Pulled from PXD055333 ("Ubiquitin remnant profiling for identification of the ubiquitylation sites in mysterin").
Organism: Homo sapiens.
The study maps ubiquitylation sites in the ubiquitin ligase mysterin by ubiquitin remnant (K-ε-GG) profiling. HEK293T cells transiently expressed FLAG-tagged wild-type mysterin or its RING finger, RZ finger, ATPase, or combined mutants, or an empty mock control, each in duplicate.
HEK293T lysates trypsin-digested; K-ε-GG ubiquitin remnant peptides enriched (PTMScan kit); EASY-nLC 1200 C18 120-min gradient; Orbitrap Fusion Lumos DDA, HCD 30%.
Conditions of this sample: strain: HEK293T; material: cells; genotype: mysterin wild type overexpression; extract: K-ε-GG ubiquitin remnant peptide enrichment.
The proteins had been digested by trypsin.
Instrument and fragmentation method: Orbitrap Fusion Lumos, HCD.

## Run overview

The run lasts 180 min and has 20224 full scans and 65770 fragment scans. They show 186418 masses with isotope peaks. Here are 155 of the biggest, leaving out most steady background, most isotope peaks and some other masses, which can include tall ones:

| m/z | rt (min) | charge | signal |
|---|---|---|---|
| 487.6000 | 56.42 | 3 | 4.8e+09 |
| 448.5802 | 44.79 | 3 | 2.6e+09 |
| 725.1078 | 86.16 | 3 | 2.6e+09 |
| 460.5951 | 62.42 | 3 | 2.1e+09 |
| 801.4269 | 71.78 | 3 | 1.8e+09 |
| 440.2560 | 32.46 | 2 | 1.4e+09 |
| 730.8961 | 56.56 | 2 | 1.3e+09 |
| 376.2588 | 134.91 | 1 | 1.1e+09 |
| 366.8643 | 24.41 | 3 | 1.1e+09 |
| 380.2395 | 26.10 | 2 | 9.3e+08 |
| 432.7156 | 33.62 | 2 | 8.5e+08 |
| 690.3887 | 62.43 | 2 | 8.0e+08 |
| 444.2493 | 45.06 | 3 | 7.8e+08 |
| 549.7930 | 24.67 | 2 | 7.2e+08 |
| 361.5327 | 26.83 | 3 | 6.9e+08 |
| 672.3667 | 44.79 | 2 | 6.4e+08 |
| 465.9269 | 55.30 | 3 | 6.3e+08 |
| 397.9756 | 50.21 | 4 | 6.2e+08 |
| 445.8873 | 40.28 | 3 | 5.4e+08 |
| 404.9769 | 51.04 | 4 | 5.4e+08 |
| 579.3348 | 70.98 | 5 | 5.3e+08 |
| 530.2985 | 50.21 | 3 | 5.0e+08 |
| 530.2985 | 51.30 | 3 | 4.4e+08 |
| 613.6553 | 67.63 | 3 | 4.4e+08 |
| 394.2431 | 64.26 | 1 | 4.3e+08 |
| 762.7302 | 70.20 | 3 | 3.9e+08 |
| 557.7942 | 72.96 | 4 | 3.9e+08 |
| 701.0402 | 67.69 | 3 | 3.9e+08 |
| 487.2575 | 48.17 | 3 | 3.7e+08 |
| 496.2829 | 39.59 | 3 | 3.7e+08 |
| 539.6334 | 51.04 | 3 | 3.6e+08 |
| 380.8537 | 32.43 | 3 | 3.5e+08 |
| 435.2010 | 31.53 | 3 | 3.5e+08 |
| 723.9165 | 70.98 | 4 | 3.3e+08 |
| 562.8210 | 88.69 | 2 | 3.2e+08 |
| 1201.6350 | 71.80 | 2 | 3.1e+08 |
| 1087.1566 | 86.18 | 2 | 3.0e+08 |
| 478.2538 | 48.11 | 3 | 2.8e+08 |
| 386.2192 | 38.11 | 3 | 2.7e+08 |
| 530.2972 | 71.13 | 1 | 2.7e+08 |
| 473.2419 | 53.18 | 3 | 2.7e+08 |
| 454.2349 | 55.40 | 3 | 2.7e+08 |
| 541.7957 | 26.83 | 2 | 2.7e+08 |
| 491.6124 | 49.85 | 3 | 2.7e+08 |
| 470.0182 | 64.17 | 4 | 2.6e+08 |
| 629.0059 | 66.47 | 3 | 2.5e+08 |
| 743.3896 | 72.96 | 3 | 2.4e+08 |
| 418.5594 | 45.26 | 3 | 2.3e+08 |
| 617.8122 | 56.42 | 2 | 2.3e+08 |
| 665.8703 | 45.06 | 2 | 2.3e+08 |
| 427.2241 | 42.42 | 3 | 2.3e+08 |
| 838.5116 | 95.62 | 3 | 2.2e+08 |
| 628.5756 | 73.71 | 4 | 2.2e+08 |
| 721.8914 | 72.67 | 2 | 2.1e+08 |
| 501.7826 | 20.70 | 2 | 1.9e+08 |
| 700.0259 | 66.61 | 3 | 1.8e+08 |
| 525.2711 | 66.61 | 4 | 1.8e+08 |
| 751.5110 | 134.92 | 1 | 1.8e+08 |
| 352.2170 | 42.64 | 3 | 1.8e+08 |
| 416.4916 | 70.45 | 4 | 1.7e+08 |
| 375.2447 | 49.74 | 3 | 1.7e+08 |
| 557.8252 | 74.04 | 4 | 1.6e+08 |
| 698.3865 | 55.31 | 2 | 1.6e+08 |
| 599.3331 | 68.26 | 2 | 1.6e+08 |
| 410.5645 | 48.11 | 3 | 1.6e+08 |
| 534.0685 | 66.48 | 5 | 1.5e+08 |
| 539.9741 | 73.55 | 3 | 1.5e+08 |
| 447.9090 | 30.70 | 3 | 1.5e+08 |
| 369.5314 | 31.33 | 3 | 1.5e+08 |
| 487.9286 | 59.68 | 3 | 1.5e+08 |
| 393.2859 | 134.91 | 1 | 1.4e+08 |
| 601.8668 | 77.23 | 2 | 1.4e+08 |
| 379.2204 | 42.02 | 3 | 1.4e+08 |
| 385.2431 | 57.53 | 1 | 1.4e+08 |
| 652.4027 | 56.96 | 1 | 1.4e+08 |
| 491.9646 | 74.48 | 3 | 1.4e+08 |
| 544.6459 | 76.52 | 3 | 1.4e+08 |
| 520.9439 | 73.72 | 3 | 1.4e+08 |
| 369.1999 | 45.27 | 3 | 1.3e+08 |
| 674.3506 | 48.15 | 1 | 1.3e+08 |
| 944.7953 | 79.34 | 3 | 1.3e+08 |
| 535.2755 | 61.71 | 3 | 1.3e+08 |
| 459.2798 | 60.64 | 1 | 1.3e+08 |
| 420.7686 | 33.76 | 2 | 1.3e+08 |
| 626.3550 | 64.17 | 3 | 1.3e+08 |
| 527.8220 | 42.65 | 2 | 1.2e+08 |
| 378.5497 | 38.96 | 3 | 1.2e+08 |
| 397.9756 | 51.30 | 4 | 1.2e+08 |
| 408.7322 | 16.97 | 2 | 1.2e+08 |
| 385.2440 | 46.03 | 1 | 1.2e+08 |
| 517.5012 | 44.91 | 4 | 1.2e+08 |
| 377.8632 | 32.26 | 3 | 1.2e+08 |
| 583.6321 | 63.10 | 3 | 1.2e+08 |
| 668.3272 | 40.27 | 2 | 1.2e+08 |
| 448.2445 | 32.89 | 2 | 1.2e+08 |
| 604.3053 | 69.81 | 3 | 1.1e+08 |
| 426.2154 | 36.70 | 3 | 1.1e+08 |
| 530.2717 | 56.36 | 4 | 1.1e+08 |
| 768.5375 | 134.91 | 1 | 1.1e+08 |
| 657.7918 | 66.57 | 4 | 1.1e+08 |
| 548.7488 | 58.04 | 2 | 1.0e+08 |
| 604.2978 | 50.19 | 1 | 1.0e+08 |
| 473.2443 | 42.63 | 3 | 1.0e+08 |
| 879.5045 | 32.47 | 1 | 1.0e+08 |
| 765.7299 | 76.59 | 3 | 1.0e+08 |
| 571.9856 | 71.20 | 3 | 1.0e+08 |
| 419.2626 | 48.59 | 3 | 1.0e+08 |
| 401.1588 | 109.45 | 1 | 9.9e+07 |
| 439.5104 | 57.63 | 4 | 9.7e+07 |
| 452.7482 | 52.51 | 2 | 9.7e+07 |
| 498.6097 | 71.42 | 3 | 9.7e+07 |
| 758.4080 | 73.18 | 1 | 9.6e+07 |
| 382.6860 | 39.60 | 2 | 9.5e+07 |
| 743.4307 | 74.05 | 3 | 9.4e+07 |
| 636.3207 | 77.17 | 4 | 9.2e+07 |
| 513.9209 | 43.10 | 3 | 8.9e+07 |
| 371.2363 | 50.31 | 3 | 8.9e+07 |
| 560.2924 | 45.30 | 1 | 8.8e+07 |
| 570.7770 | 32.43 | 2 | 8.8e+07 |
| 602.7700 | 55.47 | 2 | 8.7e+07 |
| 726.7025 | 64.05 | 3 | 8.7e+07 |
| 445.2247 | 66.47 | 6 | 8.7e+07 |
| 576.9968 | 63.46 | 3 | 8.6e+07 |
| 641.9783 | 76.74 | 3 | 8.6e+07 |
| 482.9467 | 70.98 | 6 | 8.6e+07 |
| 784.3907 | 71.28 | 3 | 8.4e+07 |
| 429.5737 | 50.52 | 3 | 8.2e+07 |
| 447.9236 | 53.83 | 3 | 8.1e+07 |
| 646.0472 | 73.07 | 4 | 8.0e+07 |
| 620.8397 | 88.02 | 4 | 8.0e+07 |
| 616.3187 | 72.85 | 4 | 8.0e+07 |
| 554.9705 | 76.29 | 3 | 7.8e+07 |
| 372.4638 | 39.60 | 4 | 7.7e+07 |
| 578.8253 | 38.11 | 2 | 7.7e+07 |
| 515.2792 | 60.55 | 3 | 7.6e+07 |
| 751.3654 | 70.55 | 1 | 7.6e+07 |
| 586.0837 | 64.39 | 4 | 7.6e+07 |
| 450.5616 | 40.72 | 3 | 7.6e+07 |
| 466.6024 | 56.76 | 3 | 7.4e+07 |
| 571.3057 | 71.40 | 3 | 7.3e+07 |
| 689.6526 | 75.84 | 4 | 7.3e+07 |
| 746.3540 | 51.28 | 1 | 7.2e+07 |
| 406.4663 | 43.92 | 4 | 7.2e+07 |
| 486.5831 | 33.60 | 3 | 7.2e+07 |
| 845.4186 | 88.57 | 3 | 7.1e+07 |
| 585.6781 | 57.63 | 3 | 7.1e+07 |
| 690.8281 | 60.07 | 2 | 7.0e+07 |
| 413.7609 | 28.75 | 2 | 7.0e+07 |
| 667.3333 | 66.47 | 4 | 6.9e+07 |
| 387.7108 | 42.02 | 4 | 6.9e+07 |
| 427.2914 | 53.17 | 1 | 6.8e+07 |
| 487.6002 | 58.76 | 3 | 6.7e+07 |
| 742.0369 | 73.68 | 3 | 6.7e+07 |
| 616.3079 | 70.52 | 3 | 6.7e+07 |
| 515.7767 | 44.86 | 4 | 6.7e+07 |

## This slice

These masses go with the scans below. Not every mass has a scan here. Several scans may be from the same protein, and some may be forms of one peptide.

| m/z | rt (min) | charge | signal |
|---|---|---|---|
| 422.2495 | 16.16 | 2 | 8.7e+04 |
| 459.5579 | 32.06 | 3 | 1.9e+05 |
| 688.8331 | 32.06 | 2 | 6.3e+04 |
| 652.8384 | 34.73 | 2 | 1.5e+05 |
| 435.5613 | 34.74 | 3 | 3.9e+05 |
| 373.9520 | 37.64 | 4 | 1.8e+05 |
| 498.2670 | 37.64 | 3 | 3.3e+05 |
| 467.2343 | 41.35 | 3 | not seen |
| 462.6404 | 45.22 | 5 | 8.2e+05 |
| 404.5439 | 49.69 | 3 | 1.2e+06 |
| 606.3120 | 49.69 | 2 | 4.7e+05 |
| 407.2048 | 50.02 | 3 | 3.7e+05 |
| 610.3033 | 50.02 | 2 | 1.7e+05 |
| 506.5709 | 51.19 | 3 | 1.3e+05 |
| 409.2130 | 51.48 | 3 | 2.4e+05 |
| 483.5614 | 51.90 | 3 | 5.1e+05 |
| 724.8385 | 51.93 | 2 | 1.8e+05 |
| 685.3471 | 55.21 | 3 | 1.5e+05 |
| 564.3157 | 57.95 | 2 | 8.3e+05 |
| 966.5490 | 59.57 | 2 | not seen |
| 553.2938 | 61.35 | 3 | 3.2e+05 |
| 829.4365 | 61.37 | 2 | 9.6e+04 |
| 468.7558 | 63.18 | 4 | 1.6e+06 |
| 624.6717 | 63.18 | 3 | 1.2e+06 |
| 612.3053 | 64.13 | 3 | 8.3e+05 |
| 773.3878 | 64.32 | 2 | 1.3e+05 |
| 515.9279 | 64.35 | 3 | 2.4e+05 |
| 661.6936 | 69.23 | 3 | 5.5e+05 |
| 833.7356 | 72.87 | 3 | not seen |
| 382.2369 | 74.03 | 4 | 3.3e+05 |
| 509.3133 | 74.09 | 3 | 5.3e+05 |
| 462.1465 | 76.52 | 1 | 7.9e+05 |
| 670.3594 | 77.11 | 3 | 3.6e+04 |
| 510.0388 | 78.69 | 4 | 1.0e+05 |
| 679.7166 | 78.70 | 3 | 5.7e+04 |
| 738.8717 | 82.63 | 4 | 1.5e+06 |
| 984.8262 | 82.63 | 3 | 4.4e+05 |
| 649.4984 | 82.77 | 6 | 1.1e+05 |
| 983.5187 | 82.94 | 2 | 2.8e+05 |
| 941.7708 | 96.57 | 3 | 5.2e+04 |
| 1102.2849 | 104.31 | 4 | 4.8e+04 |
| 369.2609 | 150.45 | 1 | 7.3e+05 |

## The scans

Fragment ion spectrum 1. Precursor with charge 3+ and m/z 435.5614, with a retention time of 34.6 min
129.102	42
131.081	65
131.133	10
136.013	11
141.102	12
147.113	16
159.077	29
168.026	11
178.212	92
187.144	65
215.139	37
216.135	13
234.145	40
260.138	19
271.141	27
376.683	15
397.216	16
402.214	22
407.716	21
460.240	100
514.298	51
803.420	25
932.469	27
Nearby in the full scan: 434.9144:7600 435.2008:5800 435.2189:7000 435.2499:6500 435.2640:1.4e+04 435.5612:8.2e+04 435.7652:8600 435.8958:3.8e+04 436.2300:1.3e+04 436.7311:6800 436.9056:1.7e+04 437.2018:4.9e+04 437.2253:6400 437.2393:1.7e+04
Annotated peaks: 147.113: y1, 234.145: y2, 460.240: y4, 803.420: y6, 402.214: y6 2+, 932.469: y7, 159.077: b2, 129.102: y1-H2O, 216.135: y2-H2O, 131.081: a2, 187.144: internal TL-CO, 215.139: internal TL
Candidate peptides: {"SATLETK(gg)PESK": "almost certain, 99%"}
From: Interferon gamma receptor 1 (IFNGR1, P15260)

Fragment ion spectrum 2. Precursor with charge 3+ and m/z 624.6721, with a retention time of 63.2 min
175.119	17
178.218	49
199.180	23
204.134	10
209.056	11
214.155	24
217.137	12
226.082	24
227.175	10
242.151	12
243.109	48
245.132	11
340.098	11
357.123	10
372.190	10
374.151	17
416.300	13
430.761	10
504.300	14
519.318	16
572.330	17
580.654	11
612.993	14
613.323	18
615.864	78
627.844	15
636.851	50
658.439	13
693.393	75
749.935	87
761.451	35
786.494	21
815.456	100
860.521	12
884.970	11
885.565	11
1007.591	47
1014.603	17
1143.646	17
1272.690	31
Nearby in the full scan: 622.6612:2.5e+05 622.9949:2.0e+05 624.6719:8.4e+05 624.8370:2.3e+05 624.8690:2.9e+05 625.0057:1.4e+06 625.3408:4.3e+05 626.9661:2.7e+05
Annotated peaks: 175.119: y1, 416.300: y3, 658.439: y4, 786.494: y5, 885.565: y6, 1014.603: y7, 1143.646: y8, 572.330: y8 2+, 1272.690: y9, 636.851: y9 2+, 693.393: y10 2+, 749.935: y11 2+, 815.456: y12 2+, 243.109: b2, 374.151: b3, 627.844: y9-H2O 2+, 226.082: b2-NH3, 357.123: b3-NH3, 199.180: internal LI-CO, 217.137: internal ML-CO, 227.175: internal LI, 245.132: internal ML
Candidate peptides: {"NQMLIEEEVQK(gg)LKR": "highly likely, 95%"}
From: Ubiquitin carboxyl-terminal hydrolase isozyme L5 (UCHL5, Q9Y5K5)

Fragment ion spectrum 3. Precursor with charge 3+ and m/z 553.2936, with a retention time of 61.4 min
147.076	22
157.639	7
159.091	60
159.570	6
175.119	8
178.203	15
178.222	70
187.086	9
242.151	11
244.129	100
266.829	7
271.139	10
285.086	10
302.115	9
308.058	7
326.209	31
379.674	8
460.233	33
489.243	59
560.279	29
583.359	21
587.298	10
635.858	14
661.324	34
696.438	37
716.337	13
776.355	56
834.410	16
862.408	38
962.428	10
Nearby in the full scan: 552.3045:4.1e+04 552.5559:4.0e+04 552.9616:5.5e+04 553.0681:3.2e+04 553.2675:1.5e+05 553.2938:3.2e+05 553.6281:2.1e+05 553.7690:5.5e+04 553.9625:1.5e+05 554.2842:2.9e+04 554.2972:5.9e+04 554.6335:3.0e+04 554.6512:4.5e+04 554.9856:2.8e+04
Annotated peaks: 175.119: y1, 489.243: y4, 560.279: y5, 661.324: y6, 776.355: y7, 962.428: y8, 583.359: b4, 696.438: b5, 379.674: y7-H2O 2+, 242.151: internal LQ, 302.115: internal WD, 159.091: imm(W)
Candidate peptides: {"VK(gg)LQIWDTAGQER": "almost certain, 99%"}
From: Ras-related protein Rab-35 (RAB35, Q15286) (or a close relative)

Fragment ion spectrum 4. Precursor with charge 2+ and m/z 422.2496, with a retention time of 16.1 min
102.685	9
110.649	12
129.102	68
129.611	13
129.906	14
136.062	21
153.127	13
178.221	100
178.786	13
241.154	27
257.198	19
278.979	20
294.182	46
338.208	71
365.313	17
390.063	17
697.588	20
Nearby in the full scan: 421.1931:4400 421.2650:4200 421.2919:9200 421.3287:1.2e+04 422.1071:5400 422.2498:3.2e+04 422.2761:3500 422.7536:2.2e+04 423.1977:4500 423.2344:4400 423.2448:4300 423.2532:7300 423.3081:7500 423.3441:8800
Annotated peaks: no assignments
Candidate peptides: unidentified

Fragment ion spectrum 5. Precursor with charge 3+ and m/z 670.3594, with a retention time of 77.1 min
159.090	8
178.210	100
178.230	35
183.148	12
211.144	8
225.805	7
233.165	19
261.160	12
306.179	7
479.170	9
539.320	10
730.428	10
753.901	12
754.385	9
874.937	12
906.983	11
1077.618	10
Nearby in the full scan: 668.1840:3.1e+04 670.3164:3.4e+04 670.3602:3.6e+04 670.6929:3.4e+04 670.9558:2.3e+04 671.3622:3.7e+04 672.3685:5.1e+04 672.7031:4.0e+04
Annotated peaks: 730.428: y5, 1077.618: y8, 539.320: y8 2+, 753.901: y12 2+, 261.160: b2, 233.165: a2, 159.090: imm(W)
Candidate peptides: {"FLLEWGADPHILAK(gg)ER": "highly likely, 90%"}
From: DNA-binding protein RFXANK (RFXANK, O14593)

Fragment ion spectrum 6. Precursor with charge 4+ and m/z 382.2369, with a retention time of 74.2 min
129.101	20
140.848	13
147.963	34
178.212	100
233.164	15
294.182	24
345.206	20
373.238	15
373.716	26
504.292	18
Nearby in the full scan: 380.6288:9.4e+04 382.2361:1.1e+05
Annotated peaks: 294.182: y2, 345.206: b5 2+, 373.716: b6 2+, 129.101: y1-H2O, 504.292: internal PVHGL
Candidate peptides: {"LK(gg)PVHGLIFLFK": "highly likely, 90%"}
From: Ubiquitin carboxyl-terminal hydrolase isozyme L5 (UCHL5, Q9Y5K5)

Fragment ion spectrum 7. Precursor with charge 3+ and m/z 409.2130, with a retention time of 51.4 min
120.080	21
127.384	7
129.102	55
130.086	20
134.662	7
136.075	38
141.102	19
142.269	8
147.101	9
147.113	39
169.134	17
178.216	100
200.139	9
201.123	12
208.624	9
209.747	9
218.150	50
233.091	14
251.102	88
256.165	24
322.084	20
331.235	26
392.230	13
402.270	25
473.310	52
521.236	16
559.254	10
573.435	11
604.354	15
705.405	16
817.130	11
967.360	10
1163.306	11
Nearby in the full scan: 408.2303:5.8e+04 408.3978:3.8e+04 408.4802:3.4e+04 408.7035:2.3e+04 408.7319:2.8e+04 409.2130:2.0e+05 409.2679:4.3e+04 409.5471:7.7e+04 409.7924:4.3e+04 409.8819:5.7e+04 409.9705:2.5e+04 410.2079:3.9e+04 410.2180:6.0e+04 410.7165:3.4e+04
Annotated peaks: 147.113: y1, 218.150: y2, 331.235: y3, 402.270: y4, 473.310: y5, 604.354: y6, 705.405: y7, 521.236: b3, 129.102: y1-H2O, 130.086: y1-NH3, 200.139: y2-H2O, 201.123: y2-NH3, 251.102: a2, 256.165: internal AAL, 136.075: imm(Y)
Candidate peptides: {"DYK(gg)TMAALAK": "almost certain, 99%"}
From: cAMP-dependent protein kinase type I-alpha regulatory subunit (PRKAR1A, P10644)

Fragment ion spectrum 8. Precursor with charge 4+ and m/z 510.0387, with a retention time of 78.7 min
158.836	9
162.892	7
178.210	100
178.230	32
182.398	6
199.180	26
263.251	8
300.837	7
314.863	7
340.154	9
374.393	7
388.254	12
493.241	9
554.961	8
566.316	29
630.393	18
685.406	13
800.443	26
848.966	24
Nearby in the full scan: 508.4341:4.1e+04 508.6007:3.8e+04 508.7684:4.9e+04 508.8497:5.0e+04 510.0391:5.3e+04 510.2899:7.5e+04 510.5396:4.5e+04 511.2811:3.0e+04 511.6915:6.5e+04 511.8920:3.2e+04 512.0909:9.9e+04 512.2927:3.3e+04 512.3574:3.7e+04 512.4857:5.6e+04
Annotated peaks: 388.254: y4, 630.393: y5, 685.406: y11 2+, 800.443: y13 2+, 848.966: y14 2+, 566.316: y14 3+, 199.180: a2
Candidate peptides: {"LLNPDDLREEIVK(gg)AGLK": "highly likely, 90%"}
From: Ankyrin repeat and LEM domain-containing protein 2 (ANKLE2, Q86XL3)

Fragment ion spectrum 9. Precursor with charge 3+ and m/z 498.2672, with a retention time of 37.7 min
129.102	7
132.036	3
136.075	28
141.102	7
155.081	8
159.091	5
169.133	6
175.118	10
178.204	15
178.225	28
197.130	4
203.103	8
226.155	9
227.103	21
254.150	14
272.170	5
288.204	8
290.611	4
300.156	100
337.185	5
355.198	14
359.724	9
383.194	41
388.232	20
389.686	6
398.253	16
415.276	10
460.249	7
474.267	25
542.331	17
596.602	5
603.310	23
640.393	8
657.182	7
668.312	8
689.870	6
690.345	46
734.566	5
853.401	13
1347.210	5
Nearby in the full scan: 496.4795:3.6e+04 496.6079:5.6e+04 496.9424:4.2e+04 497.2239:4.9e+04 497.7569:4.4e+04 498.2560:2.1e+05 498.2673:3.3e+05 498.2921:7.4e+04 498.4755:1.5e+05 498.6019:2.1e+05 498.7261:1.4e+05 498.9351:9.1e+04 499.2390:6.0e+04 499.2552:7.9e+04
Annotated peaks: 175.118: y1, 288.204: y2, 474.267: y4, 603.310: y5, 690.345: y6, 853.401: y7, 398.253: b3, 640.393: b4, 300.156: internal GEI, 136.075: imm(Y)
Candidate peptides: {"RIQK(gg)YSEGEIR": "almost certain, 99%"}
From: Ubiquitin carboxyl-terminal hydrolase isozyme L5 (UCHL5, Q9Y5K5)

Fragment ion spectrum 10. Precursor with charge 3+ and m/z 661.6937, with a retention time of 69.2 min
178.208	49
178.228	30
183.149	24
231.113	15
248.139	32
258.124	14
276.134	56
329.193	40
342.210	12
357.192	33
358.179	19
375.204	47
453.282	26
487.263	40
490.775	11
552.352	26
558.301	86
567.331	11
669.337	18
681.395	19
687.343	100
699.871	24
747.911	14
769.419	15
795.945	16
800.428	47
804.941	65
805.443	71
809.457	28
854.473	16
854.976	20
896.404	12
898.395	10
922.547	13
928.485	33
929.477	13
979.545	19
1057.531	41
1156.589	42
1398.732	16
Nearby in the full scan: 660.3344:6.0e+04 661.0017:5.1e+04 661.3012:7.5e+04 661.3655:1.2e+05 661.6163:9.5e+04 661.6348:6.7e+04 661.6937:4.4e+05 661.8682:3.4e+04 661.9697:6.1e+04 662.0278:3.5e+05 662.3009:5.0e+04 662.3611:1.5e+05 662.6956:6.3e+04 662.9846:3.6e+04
Annotated peaks: 329.193: y3, 487.263: y5, 558.301: y6, 687.343: y7, 800.428: y8, 928.485: y9, 1057.531: y10, 1156.589: y11, 1398.732: y12, 699.871: y12 2+, 804.941: y14 2+, 854.473: y15 2+, 276.134: b2, 375.204: b3, 669.337: y7-H2O, 258.124: b2-H2O, 357.192: b3-H2O, 358.179: b3-NH3, 567.331: b5-H2O, 248.139: a2, 453.282: internal PIK(gg), 552.352: internal VPIK(gg), 681.395: internal PIK(gg)VE, 809.457: internal PIK(gg)VEQ, 805.443: y14 2+ isotope, 854.976: y15 2+ isotope
Candidate peptides: {"QFVPIK(gg)VEQIEAGTPGR": "almost certain, 99%"}
From: Thioredoxin reductase 1, cytoplasmic (TXNRD1, Q16881)

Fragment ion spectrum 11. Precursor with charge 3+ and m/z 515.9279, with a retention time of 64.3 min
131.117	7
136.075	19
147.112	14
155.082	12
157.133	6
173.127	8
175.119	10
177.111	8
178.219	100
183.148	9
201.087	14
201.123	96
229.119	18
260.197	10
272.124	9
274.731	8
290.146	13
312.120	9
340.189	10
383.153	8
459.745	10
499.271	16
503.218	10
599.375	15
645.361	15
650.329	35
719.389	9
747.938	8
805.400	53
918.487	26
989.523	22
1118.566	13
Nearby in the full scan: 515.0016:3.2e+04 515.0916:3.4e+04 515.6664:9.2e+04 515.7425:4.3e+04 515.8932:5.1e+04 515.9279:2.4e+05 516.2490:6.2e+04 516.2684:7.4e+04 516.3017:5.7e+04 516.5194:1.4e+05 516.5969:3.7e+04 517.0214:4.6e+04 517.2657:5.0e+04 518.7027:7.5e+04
Annotated peaks: 175.119: y1, 290.146: y2, 805.400: y5, 918.487: y6, 459.745: y6 2+, 989.523: y7, 1118.566: y8, 229.119: b2, 650.329: y10-H2O 2+, 201.123: a2, 201.087: internal AE, 272.124: internal AEA
Candidate peptides: {"DLQAEALC(cam)K(gg)LDR": "almost certain, 99%"}
From: BAG family molecular chaperone regulator 1 (BAG1, Q99933)

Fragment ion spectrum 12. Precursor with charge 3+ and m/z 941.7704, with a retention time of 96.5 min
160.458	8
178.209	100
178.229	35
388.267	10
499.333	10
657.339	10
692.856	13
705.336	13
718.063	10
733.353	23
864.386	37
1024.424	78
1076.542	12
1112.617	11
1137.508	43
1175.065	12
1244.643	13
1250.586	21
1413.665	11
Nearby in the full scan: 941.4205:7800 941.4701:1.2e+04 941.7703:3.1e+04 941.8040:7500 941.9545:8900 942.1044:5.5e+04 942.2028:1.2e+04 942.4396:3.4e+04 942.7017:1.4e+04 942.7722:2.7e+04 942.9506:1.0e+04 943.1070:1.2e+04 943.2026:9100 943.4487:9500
Annotated peaks: 733.353: y6, 864.386: y7, 1024.424: y8, 1137.508: y9, 1250.586: y10, 1413.665: y11
Candidate peptides: {"QITK(gg)EDFATFDYILC(cam)MDESNLR": "highly likely, 90%"}
From: Low molecular weight phosphotyrosine protein phosphatase (ACP1, P24666)

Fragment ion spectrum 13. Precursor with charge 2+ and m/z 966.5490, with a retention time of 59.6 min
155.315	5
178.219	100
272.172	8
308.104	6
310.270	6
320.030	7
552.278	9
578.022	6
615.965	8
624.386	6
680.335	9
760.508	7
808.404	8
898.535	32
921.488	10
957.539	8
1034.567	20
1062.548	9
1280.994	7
Annotated peaks: 898.535: y7, 552.278: b5, 680.335: b6, 808.404: b7, 921.488: b8, 1034.567: b9, 957.539: prec-H2O 2+
Candidate peptides: {"TLAEHQQLIPLVEK(gg)AK": "highly likely, 90%"}
From: Ubiquitin carboxyl-terminal hydrolase isozyme L5 (UCHL5, Q9Y5K5)

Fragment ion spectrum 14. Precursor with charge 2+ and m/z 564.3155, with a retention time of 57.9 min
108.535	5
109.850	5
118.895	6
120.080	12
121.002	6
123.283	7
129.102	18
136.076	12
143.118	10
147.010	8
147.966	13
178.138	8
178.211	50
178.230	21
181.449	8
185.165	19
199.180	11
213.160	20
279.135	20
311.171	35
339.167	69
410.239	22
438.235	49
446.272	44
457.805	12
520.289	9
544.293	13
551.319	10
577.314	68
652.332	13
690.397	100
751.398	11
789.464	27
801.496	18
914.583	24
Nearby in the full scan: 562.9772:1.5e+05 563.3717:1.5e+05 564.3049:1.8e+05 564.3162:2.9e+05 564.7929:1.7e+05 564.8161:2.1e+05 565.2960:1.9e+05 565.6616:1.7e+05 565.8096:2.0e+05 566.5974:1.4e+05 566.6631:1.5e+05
Annotated peaks: 446.272: y3, 577.314: y4, 690.397: y5, 789.464: y6, 339.167: b3, 438.235: b4, 551.319: b5, 129.102: y1-H2O, 311.171: a3, 410.239: a4, 185.165: internal LV-CO, 213.160: internal LV, 544.293: internal IMGK(gg)
Candidate peptides: {"(pyro)-QNLVIMGK(gg)K": "almost certain, 98%"}
From: Dihydrofolate reductase (DHFR, P00374)

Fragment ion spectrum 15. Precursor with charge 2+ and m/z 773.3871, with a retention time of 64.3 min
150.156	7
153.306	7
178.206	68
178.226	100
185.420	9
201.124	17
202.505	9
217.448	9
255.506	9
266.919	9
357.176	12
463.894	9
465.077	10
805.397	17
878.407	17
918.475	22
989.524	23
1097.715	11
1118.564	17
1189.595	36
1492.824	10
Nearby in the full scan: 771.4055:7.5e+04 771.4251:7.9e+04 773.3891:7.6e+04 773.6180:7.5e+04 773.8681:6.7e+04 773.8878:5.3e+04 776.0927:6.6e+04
Same neutral mass as scan 11, in a different charge state and at about the same time. The peaks in common include scan 11's y5, y6, y7 and y8.
Annotated peaks: 805.397: y5, 918.475: y6, 989.524: y7, 1118.564: y8, 1189.595: y9, 357.176: b3, 201.124: a2
Candidate peptides: {"DLQAEALC(cam)K(gg)LDR": "highly likely, 90%"}
From: BAG family molecular chaperone regulator 1 (BAG1, Q99933)

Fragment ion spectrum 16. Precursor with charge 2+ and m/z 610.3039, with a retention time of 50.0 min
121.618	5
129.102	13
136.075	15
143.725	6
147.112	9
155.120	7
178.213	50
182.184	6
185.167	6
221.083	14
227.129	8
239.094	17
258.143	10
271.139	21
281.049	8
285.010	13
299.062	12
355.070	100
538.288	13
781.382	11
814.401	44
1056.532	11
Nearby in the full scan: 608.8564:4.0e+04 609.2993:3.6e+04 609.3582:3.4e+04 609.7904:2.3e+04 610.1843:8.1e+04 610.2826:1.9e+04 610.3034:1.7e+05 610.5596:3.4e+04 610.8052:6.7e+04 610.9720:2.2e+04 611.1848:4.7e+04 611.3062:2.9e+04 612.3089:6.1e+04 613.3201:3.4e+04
Annotated peaks: 147.112: y1, 538.288: y4, 814.401: y6, 1056.532: y7, 781.382: b5, 129.102: y1-H2O, 258.143: y2-H2O, 136.075: imm(Y)
Candidate peptides: {"YK(gg)FEVYEK": "almost certain, 99%"}
From: Dihydrofolate reductase (DHFR, P00374)

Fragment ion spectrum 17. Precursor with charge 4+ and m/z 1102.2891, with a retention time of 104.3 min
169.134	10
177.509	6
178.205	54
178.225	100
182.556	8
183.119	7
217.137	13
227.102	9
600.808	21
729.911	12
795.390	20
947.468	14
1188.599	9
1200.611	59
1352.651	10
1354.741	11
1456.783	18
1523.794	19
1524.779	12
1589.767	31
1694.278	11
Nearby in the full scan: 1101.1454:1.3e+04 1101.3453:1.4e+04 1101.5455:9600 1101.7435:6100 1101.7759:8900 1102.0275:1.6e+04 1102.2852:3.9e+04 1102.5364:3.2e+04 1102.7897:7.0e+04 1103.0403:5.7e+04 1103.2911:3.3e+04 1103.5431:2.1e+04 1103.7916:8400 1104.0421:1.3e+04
Annotated peaks: 947.468: y8, 1200.611: y11, 600.808: y11 2+, 1589.767: y14, 795.390: y14 2+, 1352.651: b21 2+, 217.137: a2
Candidate peptides: {"IMQDFESDTFFPEIDLEKYK(gg)LLPEYPGVLSDVQEEK": "less likely, 30%", "IMQDFESDTFFPEIDLEK(gg)YKLLPEYPGVLSDVQEEK": "less likely, 30%", "none of these": "about even, 40%"}
The peaks do not settle the modification site.
From: Dihydrofolate reductase (DHFR, P00374), if the peptide is right

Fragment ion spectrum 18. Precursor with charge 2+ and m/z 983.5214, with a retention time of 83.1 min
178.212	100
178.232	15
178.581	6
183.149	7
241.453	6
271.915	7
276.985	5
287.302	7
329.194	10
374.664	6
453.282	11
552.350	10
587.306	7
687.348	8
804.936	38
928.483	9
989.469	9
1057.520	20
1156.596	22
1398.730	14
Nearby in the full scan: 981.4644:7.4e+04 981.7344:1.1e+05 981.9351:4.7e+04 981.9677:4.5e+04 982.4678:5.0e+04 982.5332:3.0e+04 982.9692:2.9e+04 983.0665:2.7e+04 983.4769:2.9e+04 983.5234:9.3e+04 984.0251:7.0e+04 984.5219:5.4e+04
Against scan 10, this peptide measures about 17.03 Da lighter. Recurring here: scan 10's y3, y7, y9, y10, y11, y12 and y14 2+.
Annotated peaks: 329.194: y3, 687.348: y7, 928.483: y9, 1057.520: y10, 1156.596: y11, 1398.730: y12, 804.936: y14 2+, 453.282: internal PIK(gg), 552.350: internal VPIK(gg)
Candidate peptides: {"(pyro)-QFVPIK(gg)VEQIEAGTPGR": "highly likely, 90%"}
From: Thioredoxin reductase 1, cytoplasmic (TXNRD1, Q16881)

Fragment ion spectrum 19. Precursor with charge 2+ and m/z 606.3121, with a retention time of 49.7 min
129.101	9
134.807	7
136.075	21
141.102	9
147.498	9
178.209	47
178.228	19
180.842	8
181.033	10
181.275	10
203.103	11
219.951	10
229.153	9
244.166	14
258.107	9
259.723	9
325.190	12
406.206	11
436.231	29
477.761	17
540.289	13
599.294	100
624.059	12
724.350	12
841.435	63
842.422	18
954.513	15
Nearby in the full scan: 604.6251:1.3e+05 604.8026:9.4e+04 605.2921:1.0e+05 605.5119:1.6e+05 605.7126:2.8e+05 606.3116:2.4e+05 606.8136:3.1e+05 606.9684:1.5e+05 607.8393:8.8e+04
Annotated peaks: 436.231: y3, 599.294: y4, 841.435: y5, 954.513: y6, 477.761: y6 2+, 258.107: b3, 406.206: internal K(gg)Y, 136.075: imm(Y)
Candidate peptides: {"EGALK(gg)YFNR": "almost certain, 99%"}
From: Arf-GAP with dual PH domain-containing protein 1 (ADAP1, O75689)

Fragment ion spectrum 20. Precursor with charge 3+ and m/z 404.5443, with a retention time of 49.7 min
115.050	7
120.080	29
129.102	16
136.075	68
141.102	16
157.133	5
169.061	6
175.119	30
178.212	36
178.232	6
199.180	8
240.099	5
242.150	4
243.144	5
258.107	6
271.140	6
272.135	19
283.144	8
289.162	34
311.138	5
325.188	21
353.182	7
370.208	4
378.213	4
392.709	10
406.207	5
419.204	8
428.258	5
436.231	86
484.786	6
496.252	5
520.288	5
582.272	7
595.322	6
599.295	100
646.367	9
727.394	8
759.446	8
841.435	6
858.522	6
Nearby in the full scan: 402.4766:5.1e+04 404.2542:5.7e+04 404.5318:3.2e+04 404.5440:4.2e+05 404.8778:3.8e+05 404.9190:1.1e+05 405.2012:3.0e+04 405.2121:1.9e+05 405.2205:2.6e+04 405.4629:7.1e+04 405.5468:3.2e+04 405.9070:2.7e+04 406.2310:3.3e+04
Same neutral mass as scan 19, in a different charge state and at about the same time. Recurring here: scan 19's b3, y3, y4 and y5.
Annotated peaks: 175.119: y1, 289.162: y2, 436.231: y3, 599.295: y4, 841.435: y5, 258.107: b3, 272.135: y2-NH3, 419.204: y3-NH3, 582.272: y4-NH3, 169.061: b2-H2O, 240.099: b3-H2O, 353.182: b4-H2O, 595.322: b5-H2O, 242.150: internal GAL, 283.144: internal YF-CO, 311.138: internal YF, 378.213: internal K(gg)Y-CO, 406.207: internal K(gg)Y, 120.080: imm(F), 136.075: imm(Y)
Candidate peptides: {"EGALK(gg)YFNR": "almost certain, 99%"}
From: Arf-GAP with dual PH domain-containing protein 1 (ADAP1, O75689)

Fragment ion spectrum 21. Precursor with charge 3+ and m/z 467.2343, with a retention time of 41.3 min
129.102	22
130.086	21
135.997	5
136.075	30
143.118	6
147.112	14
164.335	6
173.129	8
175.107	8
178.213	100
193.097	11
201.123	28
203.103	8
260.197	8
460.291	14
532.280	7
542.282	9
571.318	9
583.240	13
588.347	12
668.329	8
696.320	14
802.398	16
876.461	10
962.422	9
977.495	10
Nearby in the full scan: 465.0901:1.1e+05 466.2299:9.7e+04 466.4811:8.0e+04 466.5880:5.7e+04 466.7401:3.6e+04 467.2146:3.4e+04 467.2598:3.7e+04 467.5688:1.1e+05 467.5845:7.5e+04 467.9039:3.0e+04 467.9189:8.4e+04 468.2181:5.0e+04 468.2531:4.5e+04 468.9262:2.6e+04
Annotated peaks: 147.112: y1, 260.197: y2, 876.461: y6, 977.495: y7, 203.103: b2, 129.102: y1-H2O, 130.086: y1-NH3, 175.107: a2, 136.075: imm(Y)
Candidate peptides: {"TTGYTNK(gg)EMLK": "almost certain, 99%"}
From: 3'-5' RNA helicase YTHDC2 (YTHDC2, Q9H6S0)

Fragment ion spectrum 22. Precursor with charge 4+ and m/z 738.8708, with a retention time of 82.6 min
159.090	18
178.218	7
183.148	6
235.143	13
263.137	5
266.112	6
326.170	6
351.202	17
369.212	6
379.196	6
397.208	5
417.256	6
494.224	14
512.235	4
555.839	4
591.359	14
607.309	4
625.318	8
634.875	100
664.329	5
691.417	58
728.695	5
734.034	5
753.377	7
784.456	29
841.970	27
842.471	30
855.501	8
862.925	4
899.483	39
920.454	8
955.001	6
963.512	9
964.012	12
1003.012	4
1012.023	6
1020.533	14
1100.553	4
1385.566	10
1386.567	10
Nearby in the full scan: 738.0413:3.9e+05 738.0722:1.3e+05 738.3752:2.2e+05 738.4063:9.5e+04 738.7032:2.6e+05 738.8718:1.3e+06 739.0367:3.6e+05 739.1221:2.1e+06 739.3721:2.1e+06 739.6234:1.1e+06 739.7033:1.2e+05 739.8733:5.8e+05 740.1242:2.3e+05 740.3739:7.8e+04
Annotated peaks: 417.256: y2, 855.501: y6, 555.839: y8 2+, 591.359: y9 2+, 634.875: y10 2+, 691.417: y11 2+, 784.456: y12 2+, 841.970: y13 2+, 899.483: y14 2+, 963.512: y15 2+, 1020.533: y16 2+, 1100.553: y17 2+, 734.034: y17 3+, 397.208: b4, 512.235: b5, 625.318: b6, 753.377: b8, 1385.566: b13, 955.001: y15-NH3 2+, 1012.023: y16-NH3 2+, 266.112: b3-H2O, 379.196: b4-H2O, 494.224: b5-H2O, 607.309: b6-H2O, 664.329: b7-H2O, 369.212: a4, 326.170: internal PID, 159.090: imm(W), 842.471: y13 2+ isotope, 964.012: y15 2+ isotope, 1386.567: b13 isotope
Candidate peptides: {"EGPIDLGAC(cam)NQDDWISAVRPVIEK(gg)R": "almost certain, 99%"}
From: Ubiquitin carboxyl-terminal hydrolase isozyme L5 (UCHL5, Q9Y5K5)

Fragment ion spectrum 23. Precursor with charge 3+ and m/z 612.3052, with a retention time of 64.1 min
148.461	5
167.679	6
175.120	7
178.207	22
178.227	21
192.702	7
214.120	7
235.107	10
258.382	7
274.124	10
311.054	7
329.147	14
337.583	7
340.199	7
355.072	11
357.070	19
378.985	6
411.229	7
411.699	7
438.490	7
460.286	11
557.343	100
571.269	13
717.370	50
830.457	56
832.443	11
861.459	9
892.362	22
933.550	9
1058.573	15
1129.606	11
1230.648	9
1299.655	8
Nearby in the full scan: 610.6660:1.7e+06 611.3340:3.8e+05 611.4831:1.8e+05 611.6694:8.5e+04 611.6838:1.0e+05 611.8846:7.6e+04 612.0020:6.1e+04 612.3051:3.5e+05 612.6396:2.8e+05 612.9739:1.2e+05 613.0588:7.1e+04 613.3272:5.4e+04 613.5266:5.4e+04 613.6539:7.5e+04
Annotated peaks: 460.286: y3, 557.343: y4, 717.370: y5, 830.457: y6, 1058.573: y8, 1129.606: y9, 1230.648: y10, 214.120: b2, 329.147: b3, 892.362: b8, 274.124: internal LC(cam), 340.199: internal PK(gg), 571.269: internal C(cam)PK(gg)A
Candidate peptides: {"VNDFETADILC(cam)PK(gg)AK": "highly likely, 95%"}
From: Kinetochore protein Nuf2 (NUF2, Q9BZD4)

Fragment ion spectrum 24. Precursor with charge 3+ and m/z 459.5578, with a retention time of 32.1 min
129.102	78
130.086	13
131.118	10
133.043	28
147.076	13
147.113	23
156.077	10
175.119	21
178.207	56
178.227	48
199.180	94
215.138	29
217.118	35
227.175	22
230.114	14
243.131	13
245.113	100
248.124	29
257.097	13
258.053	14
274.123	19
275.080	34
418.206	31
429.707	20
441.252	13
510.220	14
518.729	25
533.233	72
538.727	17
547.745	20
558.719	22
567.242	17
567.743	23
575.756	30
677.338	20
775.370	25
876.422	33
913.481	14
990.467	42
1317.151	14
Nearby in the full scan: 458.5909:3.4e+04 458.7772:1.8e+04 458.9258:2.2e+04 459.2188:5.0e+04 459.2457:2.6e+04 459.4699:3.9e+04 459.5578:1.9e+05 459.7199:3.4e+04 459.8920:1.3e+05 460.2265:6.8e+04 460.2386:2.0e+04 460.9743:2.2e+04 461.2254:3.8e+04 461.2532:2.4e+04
Annotated peaks: 175.119: y1, 418.206: y3, 533.233: y4, 775.370: y5, 876.422: y6, 990.467: y7, 575.756: y8 2+, 227.175: b2, 429.707: y6-H2O 2+, 567.242: y8-NH3 2+, 199.180: a2, 133.043: imm(C(cam)), 567.743: y8-NH3 2+ isotope
Candidate peptides: {"IIC(cam)NTK(gg)DNER": "almost certain, 99%"}
From: Thioredoxin reductase 1, cytoplasmic (TXNRD1, Q16881)

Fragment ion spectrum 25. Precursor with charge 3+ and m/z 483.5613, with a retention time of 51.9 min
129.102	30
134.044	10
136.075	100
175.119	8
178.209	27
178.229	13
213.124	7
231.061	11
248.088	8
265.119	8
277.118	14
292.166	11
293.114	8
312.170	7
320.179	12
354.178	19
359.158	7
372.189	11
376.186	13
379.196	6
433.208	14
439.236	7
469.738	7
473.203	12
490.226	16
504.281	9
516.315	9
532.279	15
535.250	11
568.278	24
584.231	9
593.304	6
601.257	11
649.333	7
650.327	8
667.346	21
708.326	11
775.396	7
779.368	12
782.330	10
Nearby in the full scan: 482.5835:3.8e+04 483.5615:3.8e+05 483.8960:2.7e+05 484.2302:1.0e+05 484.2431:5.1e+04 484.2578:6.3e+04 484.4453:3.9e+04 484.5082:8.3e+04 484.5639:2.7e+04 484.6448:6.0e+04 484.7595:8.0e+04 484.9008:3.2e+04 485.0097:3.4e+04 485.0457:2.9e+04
Annotated peaks: 134.044: y1, 248.088: y2, 490.226: y3, 782.330: y5, 292.166: b2, 439.236: b3, 568.278: b4, 667.346: b5, 231.061: y2-NH3, 473.203: y3-NH3, 601.257: y4-H2O, 649.333: b5-H2O, 265.119: internal YE-CO, 277.118: internal FE, 293.114: internal YE, 354.178: internal EK(gg)-H2O, 372.189: internal EK(gg), 376.186: internal FEV, 504.281: internal KFEV, 535.250: internal YEK(gg), 136.075: imm(Y)
Candidate peptides: {"YKFEVYEK(gg)ND": "almost certain, 99%"}
From: Dihydrofolate reductase (DHFR, P00374)

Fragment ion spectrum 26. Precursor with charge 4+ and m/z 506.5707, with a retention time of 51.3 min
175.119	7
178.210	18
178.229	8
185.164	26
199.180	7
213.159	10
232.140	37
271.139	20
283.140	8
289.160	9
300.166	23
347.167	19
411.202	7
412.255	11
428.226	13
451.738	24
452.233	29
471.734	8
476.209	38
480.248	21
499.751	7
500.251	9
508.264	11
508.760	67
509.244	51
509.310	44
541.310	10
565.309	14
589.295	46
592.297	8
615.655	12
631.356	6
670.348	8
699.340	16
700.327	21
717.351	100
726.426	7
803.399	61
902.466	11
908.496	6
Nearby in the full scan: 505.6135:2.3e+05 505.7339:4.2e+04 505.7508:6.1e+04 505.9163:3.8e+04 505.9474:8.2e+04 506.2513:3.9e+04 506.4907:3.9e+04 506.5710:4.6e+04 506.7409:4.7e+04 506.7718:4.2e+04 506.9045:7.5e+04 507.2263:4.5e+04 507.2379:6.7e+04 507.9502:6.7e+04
Annotated peaks: no assignments
Candidate peptides: no peptide assigned

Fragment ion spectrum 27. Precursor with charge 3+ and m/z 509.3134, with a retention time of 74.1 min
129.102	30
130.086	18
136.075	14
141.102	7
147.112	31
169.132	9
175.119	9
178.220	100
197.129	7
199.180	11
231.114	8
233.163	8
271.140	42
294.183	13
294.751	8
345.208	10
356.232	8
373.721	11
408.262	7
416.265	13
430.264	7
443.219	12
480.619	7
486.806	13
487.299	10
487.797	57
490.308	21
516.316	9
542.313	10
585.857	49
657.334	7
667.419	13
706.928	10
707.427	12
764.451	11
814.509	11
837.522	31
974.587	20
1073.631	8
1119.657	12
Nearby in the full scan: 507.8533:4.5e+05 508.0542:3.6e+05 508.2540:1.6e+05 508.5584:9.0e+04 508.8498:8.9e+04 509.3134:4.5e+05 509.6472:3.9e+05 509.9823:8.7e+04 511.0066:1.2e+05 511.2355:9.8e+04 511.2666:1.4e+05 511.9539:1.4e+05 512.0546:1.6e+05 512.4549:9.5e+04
Same neutral mass as scan 6, at another charge and at about the same time. The peaks in common include scan 6's b5 2+, b6 2+ and y2.
Annotated peaks: 147.112: y1, 294.183: y2, 667.419: y5, 837.522: y7, 974.587: y8, 487.797: y8 2+, 585.857: y10 2+, 706.928: y11 2+, 356.232: b2, 345.208: b5 2+, 373.721: b6 2+, 430.264: b7 2+, 486.806: b8 2+, 1119.657: b9, 129.102: y1-H2O, 130.086: y1-NH3, 197.129: internal PV, 707.427: y11 2+ isotope
Candidate peptides: {"LK(gg)PVHGLIFLFK": "almost certain, 99%"}
From: Ubiquitin carboxyl-terminal hydrolase isozyme L5 (UCHL5, Q9Y5K5)

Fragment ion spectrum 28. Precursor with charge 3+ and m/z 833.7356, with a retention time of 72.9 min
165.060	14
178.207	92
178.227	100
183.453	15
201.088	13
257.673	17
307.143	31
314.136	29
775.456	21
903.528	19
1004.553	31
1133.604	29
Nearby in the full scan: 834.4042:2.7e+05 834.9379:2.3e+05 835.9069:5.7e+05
Annotated peaks: 307.143: y2, 775.456: y5, 1004.553: y7, 1133.604: y8, 314.136: b3
Candidate peptides: {"SPELQEEFGYNAETQK(gg)LLC(cam)K isolated at M+1": "highly likely, 90%"}
From: Arfaptin-2 (ARFIP2, P53365)

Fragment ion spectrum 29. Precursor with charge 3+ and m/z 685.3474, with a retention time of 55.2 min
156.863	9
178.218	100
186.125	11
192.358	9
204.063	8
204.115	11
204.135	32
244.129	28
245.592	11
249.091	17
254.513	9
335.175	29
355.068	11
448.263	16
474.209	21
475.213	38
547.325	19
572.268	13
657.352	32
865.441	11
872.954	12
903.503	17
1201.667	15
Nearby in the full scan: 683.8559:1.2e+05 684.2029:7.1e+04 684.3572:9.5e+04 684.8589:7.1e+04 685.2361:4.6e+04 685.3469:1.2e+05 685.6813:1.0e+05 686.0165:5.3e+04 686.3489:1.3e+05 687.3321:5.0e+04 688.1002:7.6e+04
Annotated peaks: 204.135: y2, 335.175: y3, 448.263: y4, 547.325: y5, 1201.667: y10, 249.091: b2, 186.125: y2-H2O, 657.352: y11-NH3 2+
Candidate peptides: {"M(ox)TTTSSVEGK(gg)QNLVIMGK": "highly likely, 90%"}
From: Dihydrofolate reductase (DHFR, P00374)

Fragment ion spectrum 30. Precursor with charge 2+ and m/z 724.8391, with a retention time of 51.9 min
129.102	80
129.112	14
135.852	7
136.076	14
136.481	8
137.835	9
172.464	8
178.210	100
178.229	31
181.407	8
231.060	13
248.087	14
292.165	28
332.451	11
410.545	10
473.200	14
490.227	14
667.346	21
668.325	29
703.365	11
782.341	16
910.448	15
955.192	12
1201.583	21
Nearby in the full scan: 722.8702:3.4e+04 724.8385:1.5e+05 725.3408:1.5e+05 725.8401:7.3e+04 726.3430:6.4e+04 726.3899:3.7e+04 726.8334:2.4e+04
The same neutral mass as scan 25, at another charge and at about the same time. The peaks in common include scan 25's b2, b5, y2 and y3.
Annotated peaks: 248.087: y2, 490.227: y3, 292.165: b2, 667.346: b5, 1201.583: b8, 231.060: y2-NH3, 473.200: y3-NH3, 136.076: imm(Y)
Candidate peptides: {"YKFEVYEK(gg)ND": "highly likely, 90%"}
From: Dihydrofolate reductase (DHFR, P00374)

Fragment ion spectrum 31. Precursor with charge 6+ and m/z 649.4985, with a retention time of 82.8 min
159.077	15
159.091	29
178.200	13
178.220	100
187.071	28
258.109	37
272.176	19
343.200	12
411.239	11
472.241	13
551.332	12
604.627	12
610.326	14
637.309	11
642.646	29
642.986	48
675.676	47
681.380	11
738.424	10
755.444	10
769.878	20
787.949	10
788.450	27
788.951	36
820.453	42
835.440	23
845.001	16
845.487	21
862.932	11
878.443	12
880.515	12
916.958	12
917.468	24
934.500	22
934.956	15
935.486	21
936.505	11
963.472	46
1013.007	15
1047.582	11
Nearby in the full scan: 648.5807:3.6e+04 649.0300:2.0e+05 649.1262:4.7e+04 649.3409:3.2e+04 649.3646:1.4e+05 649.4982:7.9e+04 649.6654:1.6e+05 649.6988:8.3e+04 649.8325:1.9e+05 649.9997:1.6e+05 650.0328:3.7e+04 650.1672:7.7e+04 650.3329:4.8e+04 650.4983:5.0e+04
Annotated peaks: 551.332: y5, 769.878: y12 2+, 862.932: y14 2+, 604.627: y15 3+, 934.956: y16 2+, 963.472: y17 2+, 642.646: y17 3+, 1013.007: y18 2+, 675.676: y18 3+, 472.241: b4, 934.500: b16 2+, 343.200: internal KVD, 159.091: imm(W), 642.986: y17 3+ isotope
Candidate peptides: {"LTEQPELANKVDMVWIVGGSSVYK(gg)EAMNHPGHLK": "about even, 50%", "LTEQPELANKVDMVWIVGGSSVYKEAMNHPGHLK(gg)": "less likely, 5%", "none of these": "about even, 45%"}
The peaks do not settle the modification site.
From: Dihydrofolate reductase (DHFR, P00374), if the peptide is right

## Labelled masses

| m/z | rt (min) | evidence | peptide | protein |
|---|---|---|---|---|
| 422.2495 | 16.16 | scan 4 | unassigned | - |
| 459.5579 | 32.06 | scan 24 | IIC(cam)NTK(gg)DNER | TXNRD1 |
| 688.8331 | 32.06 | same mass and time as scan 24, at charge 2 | IIC(cam)NTK(gg)DNER | TXNRD1 |
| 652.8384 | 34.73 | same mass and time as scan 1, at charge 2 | SATLETK(gg)PESK | IFNGR1 |
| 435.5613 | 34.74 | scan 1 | SATLETK(gg)PESK | IFNGR1 |
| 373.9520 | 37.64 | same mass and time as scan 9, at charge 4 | RIQK(gg)YSEGEIR | UCHL5 |
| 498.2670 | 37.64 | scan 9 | RIQK(gg)YSEGEIR | UCHL5 |
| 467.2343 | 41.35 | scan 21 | TTGYTNK(gg)EMLK | YTHDC2 |
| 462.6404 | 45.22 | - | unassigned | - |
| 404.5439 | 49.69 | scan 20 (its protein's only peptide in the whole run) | EGALK(gg)YFNR | ADAP1 (rests on one peptide) |
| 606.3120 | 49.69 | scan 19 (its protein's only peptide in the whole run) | EGALK(gg)YFNR | ADAP1 (rests on one peptide) |
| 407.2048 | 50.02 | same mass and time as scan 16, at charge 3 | YK(gg)FEVYEK | DHFR |
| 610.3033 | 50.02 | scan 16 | YK(gg)FEVYEK | DHFR |
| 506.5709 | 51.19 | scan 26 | unassigned | - |
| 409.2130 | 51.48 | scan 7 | DYK(gg)TMAALAK | PRKAR1A |
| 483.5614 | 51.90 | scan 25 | YKFEVYEK(gg)ND | DHFR |
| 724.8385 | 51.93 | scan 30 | YKFEVYEK(gg)ND | DHFR |
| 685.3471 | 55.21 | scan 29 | M(ox)TTTSSVEGK(gg)QNLVIMGK | DHFR |
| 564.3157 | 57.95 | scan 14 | (pyro)-QNLVIMGK(gg)K | DHFR |
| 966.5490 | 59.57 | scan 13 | TLAEHQQLIPLVEK(gg)AK | UCHL5 |
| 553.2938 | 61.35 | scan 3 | VK(gg)LQIWDTAGQER | RAB35 (or a close relative) |
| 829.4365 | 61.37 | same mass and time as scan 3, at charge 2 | VK(gg)LQIWDTAGQER | RAB35 (or a close relative) |
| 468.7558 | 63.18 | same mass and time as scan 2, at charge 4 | NQMLIEEEVQK(gg)LKR | UCHL5 |
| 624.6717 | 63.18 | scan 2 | NQMLIEEEVQK(gg)LKR | UCHL5 |
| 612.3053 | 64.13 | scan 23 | VNDFETADILC(cam)PK(gg)AK | NUF2 |
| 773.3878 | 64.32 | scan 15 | DLQAEALC(cam)K(gg)LDR | BAG1 |
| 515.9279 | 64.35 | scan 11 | DLQAEALC(cam)K(gg)LDR | BAG1 |
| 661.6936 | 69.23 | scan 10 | QFVPIK(gg)VEQIEAGTPGR | TXNRD1 |
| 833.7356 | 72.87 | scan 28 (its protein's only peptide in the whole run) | SPELQEEFGYNAETQK(gg)LLC(cam)K isolated at M+1 | ARFIP2 (rests on one peptide) |
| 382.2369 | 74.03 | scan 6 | LK(gg)PVHGLIFLFK | UCHL5 |
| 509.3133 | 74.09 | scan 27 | LK(gg)PVHGLIFLFK | UCHL5 |
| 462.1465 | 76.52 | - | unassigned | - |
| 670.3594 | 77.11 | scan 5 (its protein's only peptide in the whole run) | FLLEWGADPHILAK(gg)ER | RFXANK (rests on one peptide) |
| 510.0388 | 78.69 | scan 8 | LLNPDDLREEIVK(gg)AGLK | ANKLE2 |
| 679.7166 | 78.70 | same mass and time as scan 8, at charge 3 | LLNPDDLREEIVK(gg)AGLK | ANKLE2 |
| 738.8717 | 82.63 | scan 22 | EGPIDLGAC(cam)NQDDWISAVRPVIEK(gg)R | UCHL5 |
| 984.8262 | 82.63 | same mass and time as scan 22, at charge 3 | EGPIDLGAC(cam)NQDDWISAVRPVIEK(gg)R | UCHL5 |
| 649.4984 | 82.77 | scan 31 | LTEQPELANKVDMVWIVGGSSVYK(gg)EAMNHPGHLK (uncertain) | DHFR, if the peptide is right |
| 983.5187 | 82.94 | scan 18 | (pyro)-QFVPIK(gg)VEQIEAGTPGR | TXNRD1 |
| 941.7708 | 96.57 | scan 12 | QITK(gg)EDFATFDYILC(cam)MDESNLR | ACP1 |
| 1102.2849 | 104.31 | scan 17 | IMQDFESDTFFPEIDLEKYK(gg)LLPEYPGVLSDVQEEK (only a guess) | DHFR, if the peptide is right |
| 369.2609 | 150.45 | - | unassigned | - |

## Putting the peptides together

- Scans 2, 6, 9, 13, 22 and 27: 5 peptides of Ubiquitin carboxyl-terminal hydrolase isozyme L5 (UCHL5, Q9Y5K5). These scans cover residues 46-57, 183-217, 267-280 and 302-317 of its 329 residues.
- Scans 10, 18 and 24: 2 peptides of Thioredoxin reductase 1, cytoplasmic (TXNRD1, Q16881). These scans cover residues 400-416 and 575-584 of its 649 residues.
- Scans 14, 16, 25, 29 and 30: 4 peptides of Dihydrofolate reductase (DHFR, P00374). These scans cover residues 38-56 and 178-187 of its 187 residues. Scans 17 and 31 may belong here too.